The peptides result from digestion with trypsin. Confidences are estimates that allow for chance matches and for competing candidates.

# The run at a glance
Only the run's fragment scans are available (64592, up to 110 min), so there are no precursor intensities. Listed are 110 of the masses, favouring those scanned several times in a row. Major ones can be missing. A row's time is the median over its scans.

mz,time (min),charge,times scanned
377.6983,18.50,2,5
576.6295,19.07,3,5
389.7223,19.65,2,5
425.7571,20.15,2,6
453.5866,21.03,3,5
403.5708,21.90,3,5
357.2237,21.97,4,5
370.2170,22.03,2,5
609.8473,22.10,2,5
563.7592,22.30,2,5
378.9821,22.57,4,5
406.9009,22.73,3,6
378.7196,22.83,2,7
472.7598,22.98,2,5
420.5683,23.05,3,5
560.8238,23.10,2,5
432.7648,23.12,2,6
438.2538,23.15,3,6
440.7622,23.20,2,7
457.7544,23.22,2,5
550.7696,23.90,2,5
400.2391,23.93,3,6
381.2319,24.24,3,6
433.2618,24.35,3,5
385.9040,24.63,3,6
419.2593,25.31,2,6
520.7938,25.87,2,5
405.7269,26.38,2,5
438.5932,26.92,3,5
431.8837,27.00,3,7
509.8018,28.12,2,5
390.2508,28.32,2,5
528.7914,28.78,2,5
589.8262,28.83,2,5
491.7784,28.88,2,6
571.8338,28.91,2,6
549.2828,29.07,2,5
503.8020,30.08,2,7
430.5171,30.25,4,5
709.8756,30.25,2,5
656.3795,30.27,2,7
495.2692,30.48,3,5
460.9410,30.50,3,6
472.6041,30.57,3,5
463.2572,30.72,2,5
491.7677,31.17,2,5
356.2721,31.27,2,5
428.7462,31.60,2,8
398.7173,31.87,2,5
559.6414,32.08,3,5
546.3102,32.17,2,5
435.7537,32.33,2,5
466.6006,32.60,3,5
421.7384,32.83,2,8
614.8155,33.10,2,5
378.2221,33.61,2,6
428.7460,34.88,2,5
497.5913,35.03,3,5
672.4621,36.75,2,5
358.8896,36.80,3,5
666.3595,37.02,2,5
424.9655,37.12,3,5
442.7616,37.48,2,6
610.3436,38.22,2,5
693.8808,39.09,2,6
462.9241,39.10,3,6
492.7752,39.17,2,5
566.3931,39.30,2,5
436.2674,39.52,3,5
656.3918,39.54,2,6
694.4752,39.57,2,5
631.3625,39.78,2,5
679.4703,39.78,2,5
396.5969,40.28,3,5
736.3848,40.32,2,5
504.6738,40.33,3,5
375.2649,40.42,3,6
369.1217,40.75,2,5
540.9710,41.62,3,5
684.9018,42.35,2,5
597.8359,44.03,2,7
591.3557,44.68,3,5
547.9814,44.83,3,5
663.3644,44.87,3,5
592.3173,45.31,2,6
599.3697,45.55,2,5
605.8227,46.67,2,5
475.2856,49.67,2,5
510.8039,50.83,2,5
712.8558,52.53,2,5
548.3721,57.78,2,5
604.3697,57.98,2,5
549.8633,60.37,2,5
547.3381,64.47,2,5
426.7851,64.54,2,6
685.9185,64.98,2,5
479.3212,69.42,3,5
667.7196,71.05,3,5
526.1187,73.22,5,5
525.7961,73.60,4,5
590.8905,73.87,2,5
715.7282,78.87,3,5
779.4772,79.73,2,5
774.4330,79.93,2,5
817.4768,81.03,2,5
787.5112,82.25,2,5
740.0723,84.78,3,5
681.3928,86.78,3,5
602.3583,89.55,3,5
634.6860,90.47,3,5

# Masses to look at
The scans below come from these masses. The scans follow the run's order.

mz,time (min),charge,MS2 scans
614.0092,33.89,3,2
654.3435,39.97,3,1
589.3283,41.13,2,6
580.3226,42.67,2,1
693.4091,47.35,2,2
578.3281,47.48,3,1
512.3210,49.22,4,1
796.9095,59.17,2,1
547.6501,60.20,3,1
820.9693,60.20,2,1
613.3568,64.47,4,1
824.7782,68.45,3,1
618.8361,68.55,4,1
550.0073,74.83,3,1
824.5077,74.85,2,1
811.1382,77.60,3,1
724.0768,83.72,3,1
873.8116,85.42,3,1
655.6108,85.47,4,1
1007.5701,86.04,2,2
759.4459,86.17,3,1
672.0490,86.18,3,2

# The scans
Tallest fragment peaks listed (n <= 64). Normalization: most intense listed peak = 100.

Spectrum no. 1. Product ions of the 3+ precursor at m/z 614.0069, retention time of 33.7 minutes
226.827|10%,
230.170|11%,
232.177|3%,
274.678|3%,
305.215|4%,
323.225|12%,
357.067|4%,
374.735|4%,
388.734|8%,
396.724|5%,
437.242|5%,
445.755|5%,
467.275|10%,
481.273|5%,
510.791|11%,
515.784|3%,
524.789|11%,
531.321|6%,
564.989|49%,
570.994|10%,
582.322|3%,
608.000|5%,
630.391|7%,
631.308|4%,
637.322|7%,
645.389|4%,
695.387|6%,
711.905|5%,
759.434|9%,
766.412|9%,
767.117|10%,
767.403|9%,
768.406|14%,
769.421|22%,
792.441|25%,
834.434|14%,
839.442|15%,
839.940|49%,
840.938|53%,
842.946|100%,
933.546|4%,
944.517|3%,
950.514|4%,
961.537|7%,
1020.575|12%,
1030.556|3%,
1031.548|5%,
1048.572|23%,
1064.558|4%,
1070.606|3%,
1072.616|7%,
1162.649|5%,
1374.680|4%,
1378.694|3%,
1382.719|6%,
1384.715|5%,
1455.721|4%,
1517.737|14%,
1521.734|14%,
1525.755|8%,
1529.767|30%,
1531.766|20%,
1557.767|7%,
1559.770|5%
Assigned peaks:
ion	m/z
y3	695.387
y4	792.441
y4^2	396.724
y6	950.514
y7	1064.558
b2^2	274.678
b4^2	388.734
b5^2	445.755
b6	961.537
b6^2	481.273
b7	1048.572
b7^2	524.789
b2-NH3	531.321
b3-NH3	630.391
b4-NH3	759.434
b5-NH3^2	437.242
b6-NH3	944.517
b7-H2O	1030.556
b7-NH3	1031.548
b7-H2O^2	515.784
a6	933.546
a7	1020.575
parent-H2O^3	608.000
internal PK[+304.2071]D	645.389
intact tag	305.215
Peptide: [+304.2071]-SRVENASPK[+304.2071]DE, secure

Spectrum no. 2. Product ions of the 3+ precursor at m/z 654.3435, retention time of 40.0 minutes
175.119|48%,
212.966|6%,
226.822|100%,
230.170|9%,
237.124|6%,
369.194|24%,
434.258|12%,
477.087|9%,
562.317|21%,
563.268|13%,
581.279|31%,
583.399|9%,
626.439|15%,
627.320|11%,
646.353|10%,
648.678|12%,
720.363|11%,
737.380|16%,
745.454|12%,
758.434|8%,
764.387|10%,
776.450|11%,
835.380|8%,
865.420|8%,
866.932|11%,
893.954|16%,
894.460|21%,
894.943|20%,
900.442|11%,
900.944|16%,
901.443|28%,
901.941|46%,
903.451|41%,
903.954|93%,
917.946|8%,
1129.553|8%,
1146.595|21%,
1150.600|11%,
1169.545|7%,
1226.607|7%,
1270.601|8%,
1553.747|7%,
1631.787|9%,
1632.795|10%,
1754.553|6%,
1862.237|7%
Assigned peaks:
ion	m/z
y1	175.119
y5	581.279
y6	737.380
y6^2	369.194
y13^2	764.387
b1	434.258
b2	562.317
b4	776.450
b13^2	893.954
y5-H2O	563.268
y7-NH3	835.380
b4-H2O	758.434
b13^2 13C	894.460
Peptide: [+304.2071]-EQITYVADRPGHDR, probable

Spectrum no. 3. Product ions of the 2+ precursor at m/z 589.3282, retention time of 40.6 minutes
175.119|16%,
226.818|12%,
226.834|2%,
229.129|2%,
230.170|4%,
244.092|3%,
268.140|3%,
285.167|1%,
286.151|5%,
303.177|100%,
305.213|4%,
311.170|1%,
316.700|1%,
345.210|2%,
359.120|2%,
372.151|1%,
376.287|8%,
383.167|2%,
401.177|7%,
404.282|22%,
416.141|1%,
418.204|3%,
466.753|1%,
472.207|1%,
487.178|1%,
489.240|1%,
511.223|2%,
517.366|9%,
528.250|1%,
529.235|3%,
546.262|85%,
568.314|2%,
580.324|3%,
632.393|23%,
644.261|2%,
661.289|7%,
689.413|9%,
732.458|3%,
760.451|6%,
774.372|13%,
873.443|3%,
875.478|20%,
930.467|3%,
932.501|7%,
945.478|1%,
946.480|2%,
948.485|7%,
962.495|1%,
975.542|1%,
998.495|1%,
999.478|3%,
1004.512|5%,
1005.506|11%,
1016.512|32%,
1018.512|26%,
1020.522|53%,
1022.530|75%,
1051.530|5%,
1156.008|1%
Assigned peaks:
ion	m/z
y1	175.119
y3	303.177
y4	418.204
y5	489.240
y6	546.262
y7	661.289
y8	774.372
b1	404.282
b2	517.366
b3	632.393
b4	689.413
b5	760.451
b6	875.478
b7	932.501
y2-NH3	229.129
y3-H2O	285.167
y3-NH3	286.151
y4-NH3	401.177
y6-H2O	528.250
y6-NH3	529.235
y7-NH3	644.261
a1	376.287
a5	732.458
parent-H2O^2	580.324
internal DGA	244.092
internal DGAD	359.120
intact tag	305.213
Peptide: [+304.2071]-VIDGADGAR, secure

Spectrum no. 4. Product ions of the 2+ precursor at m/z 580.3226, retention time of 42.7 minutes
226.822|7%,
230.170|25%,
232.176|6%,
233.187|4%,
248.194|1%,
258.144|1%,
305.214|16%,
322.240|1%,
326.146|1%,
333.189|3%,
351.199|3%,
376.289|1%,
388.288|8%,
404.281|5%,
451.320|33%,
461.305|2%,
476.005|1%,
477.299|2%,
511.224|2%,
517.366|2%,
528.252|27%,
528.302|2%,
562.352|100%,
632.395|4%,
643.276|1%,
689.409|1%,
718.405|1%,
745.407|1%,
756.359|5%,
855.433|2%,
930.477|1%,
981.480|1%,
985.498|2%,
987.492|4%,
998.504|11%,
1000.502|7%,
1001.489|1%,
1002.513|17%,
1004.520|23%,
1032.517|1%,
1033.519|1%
Assigned peaks:
ion	m/z
y6	528.252
y7	643.276
y8	756.359
b1	404.281
b2	517.366
b3	632.395
b4	689.409
y6-NH3	511.224
a1	376.289
intact tag	305.214
Peptide: [+304.2071]-VIDGAD[-18.0106]GAR, outside chance

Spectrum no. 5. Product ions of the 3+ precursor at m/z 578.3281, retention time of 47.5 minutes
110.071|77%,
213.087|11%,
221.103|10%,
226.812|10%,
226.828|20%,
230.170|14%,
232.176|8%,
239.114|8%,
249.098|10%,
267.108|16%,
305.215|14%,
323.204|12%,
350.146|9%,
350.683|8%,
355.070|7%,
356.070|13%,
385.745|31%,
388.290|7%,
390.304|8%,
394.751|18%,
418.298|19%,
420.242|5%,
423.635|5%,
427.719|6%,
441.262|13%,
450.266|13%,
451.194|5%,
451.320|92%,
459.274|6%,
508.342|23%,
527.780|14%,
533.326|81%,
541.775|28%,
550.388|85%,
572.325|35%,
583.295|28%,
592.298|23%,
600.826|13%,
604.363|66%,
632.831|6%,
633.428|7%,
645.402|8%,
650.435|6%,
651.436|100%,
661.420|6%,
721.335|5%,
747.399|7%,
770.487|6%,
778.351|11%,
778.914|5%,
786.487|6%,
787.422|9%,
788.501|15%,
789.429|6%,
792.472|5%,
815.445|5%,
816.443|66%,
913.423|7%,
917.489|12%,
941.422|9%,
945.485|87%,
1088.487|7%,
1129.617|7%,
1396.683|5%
Assigned peaks:
ion	m/z
y1	451.320
y2	550.388
y3	651.436
y4	788.501
y4^2	394.751
y5^2	459.274
y7	1129.617
y8^2	600.826
b1	418.298
b2	533.326
b3	604.363
b5	816.443
b6	945.485
b7^2	541.775
b8^2	592.298
y3-H2O	633.428
y4-H2O	770.487
y4-H2O^2	385.745
y5-H2O^2	450.266
b8-H2O^2	583.295
b9-H2O^2	632.831
a1	390.304
a6	917.489
parent-H2O^3	572.325
internal PD	213.087
internal HT-H2O	221.103
internal HT	239.114
internal EH-H2O	249.098
internal EH	267.108
imm(H)	110.071
intact tag	305.215
Peptide: [+304.2071]-IDAPDEHTVK[+304.2071], secure

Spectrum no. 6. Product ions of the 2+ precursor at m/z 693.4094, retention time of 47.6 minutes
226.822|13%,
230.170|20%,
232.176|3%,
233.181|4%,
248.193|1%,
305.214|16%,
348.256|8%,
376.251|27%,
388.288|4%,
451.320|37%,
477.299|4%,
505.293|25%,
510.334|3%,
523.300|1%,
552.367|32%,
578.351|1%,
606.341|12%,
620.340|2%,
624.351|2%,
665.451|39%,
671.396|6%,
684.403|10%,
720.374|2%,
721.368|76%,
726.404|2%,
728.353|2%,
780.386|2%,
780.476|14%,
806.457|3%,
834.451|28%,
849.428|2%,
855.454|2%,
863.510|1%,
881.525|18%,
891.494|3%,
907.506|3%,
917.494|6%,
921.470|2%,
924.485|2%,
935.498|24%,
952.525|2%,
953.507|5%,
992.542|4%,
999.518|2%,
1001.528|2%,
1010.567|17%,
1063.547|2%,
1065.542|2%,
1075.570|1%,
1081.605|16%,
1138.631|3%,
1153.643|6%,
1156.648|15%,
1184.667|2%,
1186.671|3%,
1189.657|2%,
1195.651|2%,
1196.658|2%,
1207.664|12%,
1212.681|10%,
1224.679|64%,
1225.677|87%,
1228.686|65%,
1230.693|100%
Assigned peaks:
ion	m/z
y1	451.320
y2	552.367
y3	665.451
y4	780.476
y5	881.525
y6	1010.567
b1	376.251
b2	505.293
b3	606.341
b4	721.368
b5	834.451
b6	935.498
y5-H2O	863.510
b6-H2O	917.494
a1	348.256
a2	477.299
a3	578.351
a5	806.457
a6	907.506
parent-H2O^2	684.403
intact tag	305.214
Peptide: [+304.2071]-AETDLTK[+304.2071], secure

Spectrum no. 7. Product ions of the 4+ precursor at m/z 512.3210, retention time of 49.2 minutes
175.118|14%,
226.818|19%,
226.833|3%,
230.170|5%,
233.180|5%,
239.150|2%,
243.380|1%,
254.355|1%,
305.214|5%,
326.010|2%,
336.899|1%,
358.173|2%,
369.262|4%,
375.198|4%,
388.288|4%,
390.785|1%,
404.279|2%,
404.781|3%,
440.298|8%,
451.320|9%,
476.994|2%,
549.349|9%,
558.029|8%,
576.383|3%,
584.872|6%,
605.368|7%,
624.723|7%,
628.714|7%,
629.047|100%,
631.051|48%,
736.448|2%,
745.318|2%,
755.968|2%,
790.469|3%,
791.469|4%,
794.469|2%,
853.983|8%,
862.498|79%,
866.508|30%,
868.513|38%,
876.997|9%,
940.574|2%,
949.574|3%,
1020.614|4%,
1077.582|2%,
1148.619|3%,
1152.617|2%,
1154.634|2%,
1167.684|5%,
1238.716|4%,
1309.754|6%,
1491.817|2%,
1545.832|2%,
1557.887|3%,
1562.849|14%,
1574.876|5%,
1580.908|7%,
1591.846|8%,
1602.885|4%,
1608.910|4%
Assigned peaks:
ion	m/z
y1	175.118
y3	375.198
y6	949.574
y7	1020.614
y8	1167.684
y9	1238.716
y10	1309.754
b1^2	369.262
b2^2	404.781
b3^2	440.298
b5^2	549.349
b6^2	584.872
b8^3	558.029
b10^3	624.723
y3-NH3	358.173
y4-NH3	790.469
intact tag	305.214
Peptide: [+304.2071]-K[+304.2071]AAFAAAK[+304.2071]AER, secure

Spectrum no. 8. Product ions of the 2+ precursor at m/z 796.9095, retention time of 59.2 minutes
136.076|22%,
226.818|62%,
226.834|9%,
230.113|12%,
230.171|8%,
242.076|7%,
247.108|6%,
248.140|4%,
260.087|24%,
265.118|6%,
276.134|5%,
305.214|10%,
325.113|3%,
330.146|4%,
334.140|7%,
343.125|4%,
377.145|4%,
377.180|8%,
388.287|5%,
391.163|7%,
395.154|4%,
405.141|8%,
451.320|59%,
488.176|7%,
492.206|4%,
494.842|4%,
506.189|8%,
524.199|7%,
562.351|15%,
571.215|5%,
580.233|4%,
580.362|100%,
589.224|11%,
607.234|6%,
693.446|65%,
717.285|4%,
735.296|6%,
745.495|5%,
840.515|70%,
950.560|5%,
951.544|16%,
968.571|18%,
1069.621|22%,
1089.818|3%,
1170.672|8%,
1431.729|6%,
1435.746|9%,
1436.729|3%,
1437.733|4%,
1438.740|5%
Assigned peaks: nothing assigned
Peptide: no confident match

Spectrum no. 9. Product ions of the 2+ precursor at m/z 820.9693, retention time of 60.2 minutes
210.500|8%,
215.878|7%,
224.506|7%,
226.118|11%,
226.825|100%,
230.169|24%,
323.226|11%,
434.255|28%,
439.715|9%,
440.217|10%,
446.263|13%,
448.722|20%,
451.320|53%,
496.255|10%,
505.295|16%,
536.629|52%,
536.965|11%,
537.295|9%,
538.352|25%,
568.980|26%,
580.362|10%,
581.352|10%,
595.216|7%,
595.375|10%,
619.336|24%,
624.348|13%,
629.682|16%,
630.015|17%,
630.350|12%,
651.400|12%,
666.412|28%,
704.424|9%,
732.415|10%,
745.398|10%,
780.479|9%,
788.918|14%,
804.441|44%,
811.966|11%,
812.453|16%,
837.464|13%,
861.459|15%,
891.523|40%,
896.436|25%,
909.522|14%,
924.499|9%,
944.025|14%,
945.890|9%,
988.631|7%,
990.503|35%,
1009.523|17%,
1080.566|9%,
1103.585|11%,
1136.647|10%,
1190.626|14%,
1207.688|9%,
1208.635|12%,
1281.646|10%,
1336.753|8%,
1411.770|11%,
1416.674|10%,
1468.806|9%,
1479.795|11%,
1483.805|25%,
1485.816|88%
Assigned peaks:
ion	m/z
y1	451.320
y2	538.352
y4	780.479
y5	909.522
y7	1136.647
y8	1207.688
b1	434.255
b2	505.295
b3	619.336
b4	732.415
b5	861.459
b6	990.503
b7	1103.585
b8	1190.626
y5-H2O	891.523
y5-H2O^2	446.263
a4	704.424
parent-H2O^2	811.966
parent-NH3^2	812.453
Peptide: [+304.2071]-EANLEELSK[+304.2071], secure
Probably co-isolated: [+304.2071]-LM[+15.9949]DDTIAQVQTSGEAEK[+304.2071], charge 3, m/z 820.76; its peaks: y2 580.362, y3 651.400, y5 837.464, b5 896.436, y6 924.499, b6 1009.523

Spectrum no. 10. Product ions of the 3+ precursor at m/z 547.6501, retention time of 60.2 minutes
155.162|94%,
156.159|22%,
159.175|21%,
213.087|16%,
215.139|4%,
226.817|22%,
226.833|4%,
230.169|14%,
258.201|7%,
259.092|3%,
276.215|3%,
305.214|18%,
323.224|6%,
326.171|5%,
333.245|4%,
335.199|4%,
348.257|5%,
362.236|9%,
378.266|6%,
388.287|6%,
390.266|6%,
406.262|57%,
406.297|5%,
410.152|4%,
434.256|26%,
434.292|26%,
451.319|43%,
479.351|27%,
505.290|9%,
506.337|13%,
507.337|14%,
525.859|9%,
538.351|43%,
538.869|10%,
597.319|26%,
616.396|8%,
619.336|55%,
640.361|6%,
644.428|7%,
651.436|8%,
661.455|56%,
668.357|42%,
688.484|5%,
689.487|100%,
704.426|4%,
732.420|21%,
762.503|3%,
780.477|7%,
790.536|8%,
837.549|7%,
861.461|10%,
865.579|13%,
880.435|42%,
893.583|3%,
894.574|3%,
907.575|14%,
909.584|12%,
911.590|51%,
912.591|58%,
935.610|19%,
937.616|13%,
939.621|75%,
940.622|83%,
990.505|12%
The same neutral mass as scan 9, in a different charge state and at about the same time. Shared peaks include that scan's b2, b3, b4, b5, b6, y1, y2 and y4.
Assigned peaks:
ion	m/z
y1	451.319
y2	538.351
y3	651.436
y4	780.477
b1	434.256
b2	505.290
b3	619.336
b4	732.420
b5	861.461
b6	990.505
y1-NH3	434.292
a1	406.262
a4	704.426
intact tag	305.214
Peptide: [+304.2071]-EANLEELSK[+304.2071], secure

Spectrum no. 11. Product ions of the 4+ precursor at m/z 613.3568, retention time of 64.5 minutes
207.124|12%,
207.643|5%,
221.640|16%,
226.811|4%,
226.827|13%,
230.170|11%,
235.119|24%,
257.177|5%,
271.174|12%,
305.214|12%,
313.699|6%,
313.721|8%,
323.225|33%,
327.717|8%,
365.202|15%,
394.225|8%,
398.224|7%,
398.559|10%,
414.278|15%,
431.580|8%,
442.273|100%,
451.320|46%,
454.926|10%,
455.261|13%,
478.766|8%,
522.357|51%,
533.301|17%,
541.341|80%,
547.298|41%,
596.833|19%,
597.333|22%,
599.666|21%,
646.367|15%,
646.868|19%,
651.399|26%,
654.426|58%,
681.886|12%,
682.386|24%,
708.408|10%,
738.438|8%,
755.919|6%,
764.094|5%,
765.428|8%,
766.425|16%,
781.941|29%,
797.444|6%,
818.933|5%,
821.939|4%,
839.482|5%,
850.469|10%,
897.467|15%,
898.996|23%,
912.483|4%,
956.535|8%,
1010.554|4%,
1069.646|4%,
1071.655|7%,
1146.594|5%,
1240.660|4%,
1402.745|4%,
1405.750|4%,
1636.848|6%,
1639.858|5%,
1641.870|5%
Assigned peaks: nothing assigned
Peptide: unknown

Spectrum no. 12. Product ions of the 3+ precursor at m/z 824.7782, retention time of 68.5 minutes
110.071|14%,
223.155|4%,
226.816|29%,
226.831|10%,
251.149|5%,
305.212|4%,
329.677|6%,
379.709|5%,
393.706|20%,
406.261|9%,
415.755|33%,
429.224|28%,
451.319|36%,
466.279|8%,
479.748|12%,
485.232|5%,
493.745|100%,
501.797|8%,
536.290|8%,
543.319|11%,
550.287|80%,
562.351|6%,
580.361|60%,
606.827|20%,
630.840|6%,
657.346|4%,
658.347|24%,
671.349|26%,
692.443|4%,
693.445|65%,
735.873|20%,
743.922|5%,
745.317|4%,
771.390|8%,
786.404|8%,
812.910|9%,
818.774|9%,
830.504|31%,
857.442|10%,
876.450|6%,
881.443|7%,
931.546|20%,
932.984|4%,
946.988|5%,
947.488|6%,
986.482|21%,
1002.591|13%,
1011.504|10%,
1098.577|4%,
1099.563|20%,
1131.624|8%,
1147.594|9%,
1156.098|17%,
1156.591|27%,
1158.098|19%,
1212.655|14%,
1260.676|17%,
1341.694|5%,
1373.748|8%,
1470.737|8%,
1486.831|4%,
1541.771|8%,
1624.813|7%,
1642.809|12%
Assigned peaks:
ion	m/z
y1	451.319
y2	580.361
y3	693.445
y4	830.504
y4^2	415.755
y5	931.546
y5^2	466.279
y6	1002.591
y6^2	501.797
y7	1131.624
y8	1260.676
y8^2	630.840
y9	1373.748
y10	1486.831
y10^2	743.922
b1	406.261
b2	543.319
b3	658.347
b3^2	329.677
b4	786.404
b4^2	393.706
b5	857.442
b5^2	429.224
b6	986.482
b6^2	493.745
b7	1099.563
b7^2	550.287
b8	1212.655
b8^2	606.827
b9	1341.694
b9^2	671.349
b10	1470.737
b10^2	735.873
b11	1541.771
b11^2	771.390
b12	1642.809
b14^2	946.988
b15^2	1011.504
y2-H2O	562.351
b6-NH3^2	485.232
b12-H2O	1624.813
b12-H2O^2	812.910
b13-H2O^2	881.443
parent-H2O^3	818.774
internal HL-CO	223.155
internal HL	251.149
imm(H)	110.071
intact tag	305.212
b14^2 13C	947.488
Peptide: [+304.2071]-THDQAELIEEATHLEK[+304.2071], secure

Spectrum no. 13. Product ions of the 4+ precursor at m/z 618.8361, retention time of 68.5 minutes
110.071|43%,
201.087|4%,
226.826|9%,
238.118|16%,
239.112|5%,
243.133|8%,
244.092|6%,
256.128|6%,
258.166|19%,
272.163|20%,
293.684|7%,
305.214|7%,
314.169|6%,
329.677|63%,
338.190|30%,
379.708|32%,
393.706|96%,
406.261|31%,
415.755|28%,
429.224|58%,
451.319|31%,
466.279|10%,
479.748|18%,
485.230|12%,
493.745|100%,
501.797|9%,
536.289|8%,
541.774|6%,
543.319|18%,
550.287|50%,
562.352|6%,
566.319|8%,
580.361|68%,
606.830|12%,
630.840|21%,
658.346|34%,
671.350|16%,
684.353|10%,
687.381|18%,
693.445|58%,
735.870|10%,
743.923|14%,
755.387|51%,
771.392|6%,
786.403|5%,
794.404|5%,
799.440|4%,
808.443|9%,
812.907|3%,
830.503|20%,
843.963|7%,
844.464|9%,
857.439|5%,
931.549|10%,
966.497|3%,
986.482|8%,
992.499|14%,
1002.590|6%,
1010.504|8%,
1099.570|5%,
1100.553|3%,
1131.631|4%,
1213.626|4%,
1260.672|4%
The same neutral mass as scan 12, in a different charge state and at about the same time. Shared peaks include scan 12's y5, y5^2, y6, y6^2, y7, y8, y8^2 and y10^2.
Assigned peaks:
ion	m/z
y1	451.319
y2	580.361
y3	693.445
y4	830.503
y4^2	415.755
y5	931.549
y5^2	466.279
y6	1002.590
y6^2	501.797
y7	1131.631
y7^2	566.319
y8	1260.672
y8^2	630.840
y9^2	687.381
y10^2	743.923
y11^2	808.443
y12^2	843.963
b1	406.261
b2	543.319
b2^2	272.163
b3	658.346
b3^2	329.677
b4	786.403
b4^2	393.706
b5	857.439
b5^2	429.224
b6	986.482
b6^2	493.745
b7	1099.570
b7^2	550.287
b8^2	606.830
b9^2	671.350
b10^2	735.870
b11^2	771.392
y2-H2O	562.352
y11-H2O^2	799.440
b6-NH3^2	485.230
b7-NH3^2	541.774
b12-H2O^2	812.907
internal AE	201.087
internal TH	239.112
internal EL	243.133
internal DQ	244.092
internal AEL	314.169
imm(H)	110.071
intact tag	305.214
y12^2 13C	844.464
Peptide: [+304.2071]-THDQAELIEEATHLEK[+304.2071], secure

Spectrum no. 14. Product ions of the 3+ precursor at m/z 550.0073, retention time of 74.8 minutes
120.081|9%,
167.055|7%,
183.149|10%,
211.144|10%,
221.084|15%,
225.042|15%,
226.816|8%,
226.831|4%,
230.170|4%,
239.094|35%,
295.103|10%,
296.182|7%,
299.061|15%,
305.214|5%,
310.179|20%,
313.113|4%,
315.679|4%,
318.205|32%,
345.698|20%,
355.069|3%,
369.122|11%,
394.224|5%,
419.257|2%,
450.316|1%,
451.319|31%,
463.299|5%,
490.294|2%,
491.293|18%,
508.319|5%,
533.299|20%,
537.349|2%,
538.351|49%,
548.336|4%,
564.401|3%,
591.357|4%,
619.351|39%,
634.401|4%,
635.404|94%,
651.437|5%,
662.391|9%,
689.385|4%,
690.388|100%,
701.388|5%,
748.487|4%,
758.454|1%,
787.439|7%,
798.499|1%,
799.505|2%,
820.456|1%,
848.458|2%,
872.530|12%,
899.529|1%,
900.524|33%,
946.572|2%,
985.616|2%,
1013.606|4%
Assigned peaks:
ion	m/z
y1	451.319
y2	538.351
y3	635.404
y3^2	318.205
y4	748.487
b1	491.293
b2	619.351
b3	690.388
b4	787.439
b5	900.524
b6	1013.606
a1	463.299
a2	591.357
a3	662.391
a5	872.530
a6	985.616
internal PI-CO	183.149
internal PI	211.144
intact tag	305.214
Peptide: [+304.2071]-WQAPIIPSK[+304.2071], secure
Probably co-isolated: [+304.2071]-NNPAFFSIK[+304.2071], charge 3, m/z 549.32; its peaks: b2 533.299, y2 564.401, y3 651.437, b4 701.388, y4 798.499, b5 848.458

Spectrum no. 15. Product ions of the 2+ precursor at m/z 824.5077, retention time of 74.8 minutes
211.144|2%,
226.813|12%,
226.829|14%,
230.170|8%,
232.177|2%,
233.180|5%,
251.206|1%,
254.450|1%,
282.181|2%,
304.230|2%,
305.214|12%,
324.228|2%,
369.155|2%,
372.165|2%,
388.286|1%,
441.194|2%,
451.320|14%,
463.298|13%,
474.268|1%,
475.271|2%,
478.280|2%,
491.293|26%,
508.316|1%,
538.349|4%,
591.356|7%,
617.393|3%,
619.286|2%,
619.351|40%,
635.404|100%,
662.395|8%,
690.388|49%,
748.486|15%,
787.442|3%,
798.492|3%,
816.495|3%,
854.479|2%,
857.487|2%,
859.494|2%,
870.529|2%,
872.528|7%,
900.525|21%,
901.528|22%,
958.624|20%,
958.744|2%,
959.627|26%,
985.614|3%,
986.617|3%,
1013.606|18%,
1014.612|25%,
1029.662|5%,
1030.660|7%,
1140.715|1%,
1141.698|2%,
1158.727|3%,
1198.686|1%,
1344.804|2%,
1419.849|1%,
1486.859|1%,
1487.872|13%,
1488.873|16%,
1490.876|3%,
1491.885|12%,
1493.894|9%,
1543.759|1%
Same neutral mass as scan 14, at another charge and at about the same time. Shared peaks include scan 14's b3, b4, b5, b6, y1, y2, y3 and y4.
Assigned peaks:
ion	m/z
y1	451.320
y2	538.349
y3	635.404
y4	748.486
y6	958.624
y7	1029.662
b1	491.293
b2	619.351
b3	690.388
b4	787.442
b5	900.525
b6	1013.606
y3-H2O	617.393
a1	463.298
a2	591.356
a3	662.395
a5	872.528
a6	985.614
internal PI	211.144
internal API	282.181
internal PII	324.228
internal PIIPS	508.316
intact tag	305.214
b5 13C	901.528
a6 13C	986.617
Peptide: [+304.2071]-WQAPIIPSK[+304.2071], secure

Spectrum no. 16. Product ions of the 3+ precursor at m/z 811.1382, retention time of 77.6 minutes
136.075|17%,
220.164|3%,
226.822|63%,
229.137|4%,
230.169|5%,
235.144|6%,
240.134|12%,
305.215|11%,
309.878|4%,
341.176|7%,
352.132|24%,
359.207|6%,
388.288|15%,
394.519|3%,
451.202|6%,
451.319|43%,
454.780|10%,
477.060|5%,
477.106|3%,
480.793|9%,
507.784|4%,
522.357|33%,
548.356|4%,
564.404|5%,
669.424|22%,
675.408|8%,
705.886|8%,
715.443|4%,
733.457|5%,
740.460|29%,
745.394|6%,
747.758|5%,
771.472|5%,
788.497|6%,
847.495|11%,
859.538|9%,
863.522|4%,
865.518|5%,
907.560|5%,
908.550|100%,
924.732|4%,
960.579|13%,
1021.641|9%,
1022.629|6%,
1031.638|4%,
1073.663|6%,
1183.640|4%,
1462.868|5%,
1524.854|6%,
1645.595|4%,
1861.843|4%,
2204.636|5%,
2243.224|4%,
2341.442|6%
Assigned peaks:
ion	m/z
y1	451.319
y2	522.357
y3	669.424
y4	740.460
y6	908.550
y6^2	454.780
y7	1021.641
b3	352.132
b4	451.202
b8	1183.640
b10^2	705.886
y14-H2O^2	1031.638
internal PAA	240.134
internal QK[+304.2071]N	675.408
internal QK[+304.2071]NL	788.497
imm(Y)	136.075
intact tag	305.215
Peptide: GMYVTAQK[+304.2071]NLLPAAFAK[+304.2071], secure

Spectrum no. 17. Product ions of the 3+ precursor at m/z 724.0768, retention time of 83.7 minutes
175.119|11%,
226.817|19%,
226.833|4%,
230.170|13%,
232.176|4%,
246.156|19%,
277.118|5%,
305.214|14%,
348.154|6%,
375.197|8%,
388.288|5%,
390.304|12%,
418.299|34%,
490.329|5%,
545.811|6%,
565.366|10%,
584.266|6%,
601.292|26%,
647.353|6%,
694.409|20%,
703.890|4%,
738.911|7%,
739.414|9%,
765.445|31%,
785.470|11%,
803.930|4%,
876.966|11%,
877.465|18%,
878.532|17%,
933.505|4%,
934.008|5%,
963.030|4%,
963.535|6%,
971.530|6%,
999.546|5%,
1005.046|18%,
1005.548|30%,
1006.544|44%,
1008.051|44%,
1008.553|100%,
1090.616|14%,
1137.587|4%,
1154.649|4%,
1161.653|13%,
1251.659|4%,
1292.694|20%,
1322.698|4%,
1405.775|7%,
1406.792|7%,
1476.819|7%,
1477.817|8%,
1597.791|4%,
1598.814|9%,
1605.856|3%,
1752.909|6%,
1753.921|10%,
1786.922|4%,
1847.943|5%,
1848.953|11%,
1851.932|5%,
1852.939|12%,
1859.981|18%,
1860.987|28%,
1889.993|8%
Assigned peaks:
ion	m/z
y1	175.119
y2	246.156
y3	375.197
y5	601.292
y7	1090.616
y7^2	545.811
y8	1161.653
y9	1292.694
y10	1405.775
y11	1476.819
y11^2	738.911
y12	1605.856
y13	1752.909
y13^2	876.966
b1	418.299
b2	565.366
b3	694.409
b4	765.445
b5	878.532
b9^2	785.470
b12^2	963.030
y5-NH3	584.266
a1	390.304
internal FEA	348.154
intact tag	305.214
y11^2 13C	739.414
y13^2 13C	877.465
b12^2 13C	963.535
y11 13C	1477.817
y13 13C	1753.921
Peptide: [+304.2071]-IFEAIMAGK[+304.2071]PEEAR, secure

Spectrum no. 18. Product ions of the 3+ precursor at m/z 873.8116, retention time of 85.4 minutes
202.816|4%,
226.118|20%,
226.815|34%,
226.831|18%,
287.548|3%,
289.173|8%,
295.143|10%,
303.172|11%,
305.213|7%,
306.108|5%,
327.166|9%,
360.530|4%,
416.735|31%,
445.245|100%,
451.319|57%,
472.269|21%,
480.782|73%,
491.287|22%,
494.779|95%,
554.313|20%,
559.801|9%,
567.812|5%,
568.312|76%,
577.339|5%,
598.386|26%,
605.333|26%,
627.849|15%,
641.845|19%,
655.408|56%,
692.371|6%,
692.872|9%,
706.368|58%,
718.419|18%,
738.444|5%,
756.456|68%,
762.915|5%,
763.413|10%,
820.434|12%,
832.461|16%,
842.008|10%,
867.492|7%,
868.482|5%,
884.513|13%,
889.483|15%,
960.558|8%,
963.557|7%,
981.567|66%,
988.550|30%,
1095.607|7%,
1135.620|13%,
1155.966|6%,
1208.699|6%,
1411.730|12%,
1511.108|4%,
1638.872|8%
Assigned peaks:
ion	m/z
y1	451.319
y2	598.386
y3	655.408
y4	756.456
y5	884.513
y6	981.567
y6^2	491.287
y7	1095.607
y8	1208.699
b2	605.333
b2^2	303.172
b3	718.419
b4	832.461
b4^2	416.735
b5	889.483
b5^2	445.245
b6	988.550
b6^2	494.779
b7	1135.620
b7^2	568.312
b8^2	641.845
b9	1411.730
b9^2	706.368
b10^2	762.915
y4-H2O	738.444
y5-NH3	867.492
y6-H2O	963.557
b7-NH3^2	559.801
a2	577.339
a6	960.558
internal PQ	226.118
internal FF	295.143
internal PQT	327.166
intact tag	305.213
Peptide: [+304.2071]-YHLNGVFFELNPQTGFK[+304.2071], secure

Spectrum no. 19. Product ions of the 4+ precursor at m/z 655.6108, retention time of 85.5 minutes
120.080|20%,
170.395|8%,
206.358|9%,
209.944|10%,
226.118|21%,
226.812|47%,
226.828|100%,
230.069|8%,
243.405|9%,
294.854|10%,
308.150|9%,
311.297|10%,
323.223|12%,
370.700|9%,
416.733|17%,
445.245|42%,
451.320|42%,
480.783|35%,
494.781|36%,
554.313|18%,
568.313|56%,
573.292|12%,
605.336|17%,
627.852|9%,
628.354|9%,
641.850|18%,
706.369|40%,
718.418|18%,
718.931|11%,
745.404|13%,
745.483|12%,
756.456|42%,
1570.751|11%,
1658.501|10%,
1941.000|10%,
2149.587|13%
Same neutral mass as scan 18, at another charge and at about the same time. Shared peaks include scan 18's b4^2, b5^2, b6^2, b7^2, b8^2, b9^2, y1 and y4.
Assigned peaks:
ion	m/z
y1	451.320
y4	756.456
b2	605.336
b3	718.418
b4^2	416.733
b5^2	445.245
b6^2	494.781
b7^2	568.313
b8^2	641.850
b9^2	706.369
internal PQ	226.118
imm(F)	120.080
Peptide: [+304.2071]-YHLNGVFFELNPQTGFK[+304.2071], secure

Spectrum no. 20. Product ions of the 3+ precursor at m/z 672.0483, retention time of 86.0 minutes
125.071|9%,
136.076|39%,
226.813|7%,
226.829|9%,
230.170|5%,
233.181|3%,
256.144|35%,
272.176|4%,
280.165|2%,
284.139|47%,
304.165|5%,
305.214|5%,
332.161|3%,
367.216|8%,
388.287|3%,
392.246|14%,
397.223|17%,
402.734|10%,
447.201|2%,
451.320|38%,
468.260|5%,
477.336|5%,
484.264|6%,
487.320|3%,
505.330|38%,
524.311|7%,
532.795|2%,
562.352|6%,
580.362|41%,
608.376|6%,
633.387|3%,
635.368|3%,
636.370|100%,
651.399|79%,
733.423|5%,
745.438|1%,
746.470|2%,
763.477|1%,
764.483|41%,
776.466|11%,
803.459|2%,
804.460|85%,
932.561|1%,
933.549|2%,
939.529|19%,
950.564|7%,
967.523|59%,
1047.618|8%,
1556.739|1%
Assigned peaks:
ion	m/z
y1	451.320
y2	580.362
y3	651.399
y4	764.483
y5	950.564
y6	1047.618
y6^2	524.311
b1	392.246
b2	505.330
b3	636.370
b4	733.423
b5	804.460
b6	967.523
y2-H2O	562.352
y3-H2O	633.387
y4-H2O	746.470
b2-H2O	487.320
a2	477.336
a3	608.376
a5	776.466
a6	939.529
internal PW-CO	256.144
internal PW	284.139
internal PAY	332.161
internal PWL	397.223
internal YPW	447.201
internal PWLA	468.260
imm(Y)	136.076
intact tag	305.214
Peptide: [+304.2071]-SIMPAYPWLAEK[+304.2071], secure

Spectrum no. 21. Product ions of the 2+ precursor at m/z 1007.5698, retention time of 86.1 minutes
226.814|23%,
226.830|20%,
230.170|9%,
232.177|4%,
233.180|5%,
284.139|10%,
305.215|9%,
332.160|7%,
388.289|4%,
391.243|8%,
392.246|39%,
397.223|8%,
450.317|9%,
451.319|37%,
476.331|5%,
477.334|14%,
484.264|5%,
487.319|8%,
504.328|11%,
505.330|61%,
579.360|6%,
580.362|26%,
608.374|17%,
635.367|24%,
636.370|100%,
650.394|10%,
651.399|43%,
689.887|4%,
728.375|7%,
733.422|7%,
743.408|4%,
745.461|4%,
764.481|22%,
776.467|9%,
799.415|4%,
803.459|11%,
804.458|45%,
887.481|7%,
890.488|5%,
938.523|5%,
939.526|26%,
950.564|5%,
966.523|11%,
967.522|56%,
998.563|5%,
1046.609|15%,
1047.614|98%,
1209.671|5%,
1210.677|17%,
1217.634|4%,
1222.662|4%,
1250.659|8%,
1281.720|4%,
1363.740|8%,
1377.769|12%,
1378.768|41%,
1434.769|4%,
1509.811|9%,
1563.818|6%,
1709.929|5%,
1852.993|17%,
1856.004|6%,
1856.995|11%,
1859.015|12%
Same neutral mass as scan 20, in a different charge state and at about the same time. Shared peaks include scan 20's b5, b6, y1, y2, y3, y4, y5 and y6.
Assigned peaks:
ion	m/z
y1	451.319
y2	580.362
y3	651.399
y4	764.481
y5	950.564
y6	1047.614
y7	1210.677
y8	1281.720
y9	1378.768
y9^2	689.887
y10	1509.811
b1	392.246
b2	505.330
b3	636.370
b4	733.422
b5	804.458
b6	967.522
b8	1250.659
b9	1363.740
b10	1434.769
b11	1563.818
b2-H2O	487.319
a2	477.334
a3	608.374
a5	776.467
a6	939.526
a8	1222.662
parent-H2O^2	998.563
internal PW	284.139
internal PAY	332.160
internal PWL	397.223
internal PAYPWL	728.375
intact tag	305.215
Peptide: [+304.2071]-SIMPAYPWLAEK[+304.2071], secure

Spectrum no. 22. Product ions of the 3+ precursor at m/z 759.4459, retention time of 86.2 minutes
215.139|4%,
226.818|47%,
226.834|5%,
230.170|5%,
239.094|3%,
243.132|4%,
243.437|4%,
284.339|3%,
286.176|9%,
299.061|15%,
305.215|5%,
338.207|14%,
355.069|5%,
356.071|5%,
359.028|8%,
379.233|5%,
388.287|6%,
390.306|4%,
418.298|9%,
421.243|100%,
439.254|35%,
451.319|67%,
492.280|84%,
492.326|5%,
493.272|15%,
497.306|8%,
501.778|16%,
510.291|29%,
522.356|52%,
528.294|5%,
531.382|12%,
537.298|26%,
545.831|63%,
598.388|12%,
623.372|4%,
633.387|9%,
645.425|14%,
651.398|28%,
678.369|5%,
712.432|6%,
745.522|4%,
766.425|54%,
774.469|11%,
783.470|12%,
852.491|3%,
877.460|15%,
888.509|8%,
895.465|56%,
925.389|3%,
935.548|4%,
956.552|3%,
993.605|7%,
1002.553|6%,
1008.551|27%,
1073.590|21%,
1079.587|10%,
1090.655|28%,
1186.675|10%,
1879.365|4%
Assigned peaks:
ion	m/z
y1	451.319
y2	598.388
y3	712.432
y4	783.470
y6	993.605
y6^2	497.306
y7	1090.655
y7^2	545.831
b1	418.298
b2	531.382
b3	645.425
b4	774.469
b5	888.509
b6	1002.553
b7	1073.590
b8	1186.675
a1	390.306
internal ALPP	379.233
intact tag	305.215
Peptide: [+304.2071]-LLNENNALPPLANFK[+304.2071], secure

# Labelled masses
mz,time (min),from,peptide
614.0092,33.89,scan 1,[+304.2071]-SRVENASPK[+304.2071]DE
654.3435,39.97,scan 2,[+304.2071]-EQITYVADRPGHDR
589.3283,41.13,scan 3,[+304.2071]-VIDGADGAR
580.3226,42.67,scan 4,[+304.2071]-VIDGAD[-18.0106]GAR (only a guess)
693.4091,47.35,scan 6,[+304.2071]-AETDLTK[+304.2071]
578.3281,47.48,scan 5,[+304.2071]-IDAPDEHTVK[+304.2071]
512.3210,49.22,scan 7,[+304.2071]-K[+304.2071]AAFAAAK[+304.2071]AER
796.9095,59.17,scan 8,no label
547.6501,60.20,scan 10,[+304.2071]-EANLEELSK[+304.2071]
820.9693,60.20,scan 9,[+304.2071]-EANLEELSK[+304.2071]
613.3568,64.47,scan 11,no label
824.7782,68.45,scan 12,[+304.2071]-THDQAELIEEATHLEK[+304.2071]
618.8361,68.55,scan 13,[+304.2071]-THDQAELIEEATHLEK[+304.2071]
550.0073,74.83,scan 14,[+304.2071]-WQAPIIPSK[+304.2071]
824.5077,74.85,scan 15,[+304.2071]-WQAPIIPSK[+304.2071]
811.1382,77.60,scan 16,GMYVTAQK[+304.2071]NLLPAAFAK[+304.2071]
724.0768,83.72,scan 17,[+304.2071]-IFEAIMAGK[+304.2071]PEEAR
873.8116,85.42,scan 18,[+304.2071]-YHLNGVFFELNPQTGFK[+304.2071]
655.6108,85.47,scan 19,[+304.2071]-YHLNGVFFELNPQTGFK[+304.2071]
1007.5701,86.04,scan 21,[+304.2071]-SIMPAYPWLAEK[+304.2071]
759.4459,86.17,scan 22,[+304.2071]-LLNENNALPPLANFK[+304.2071]
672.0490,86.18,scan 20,[+304.2071]-SIMPAYPWLAEK[+304.2071]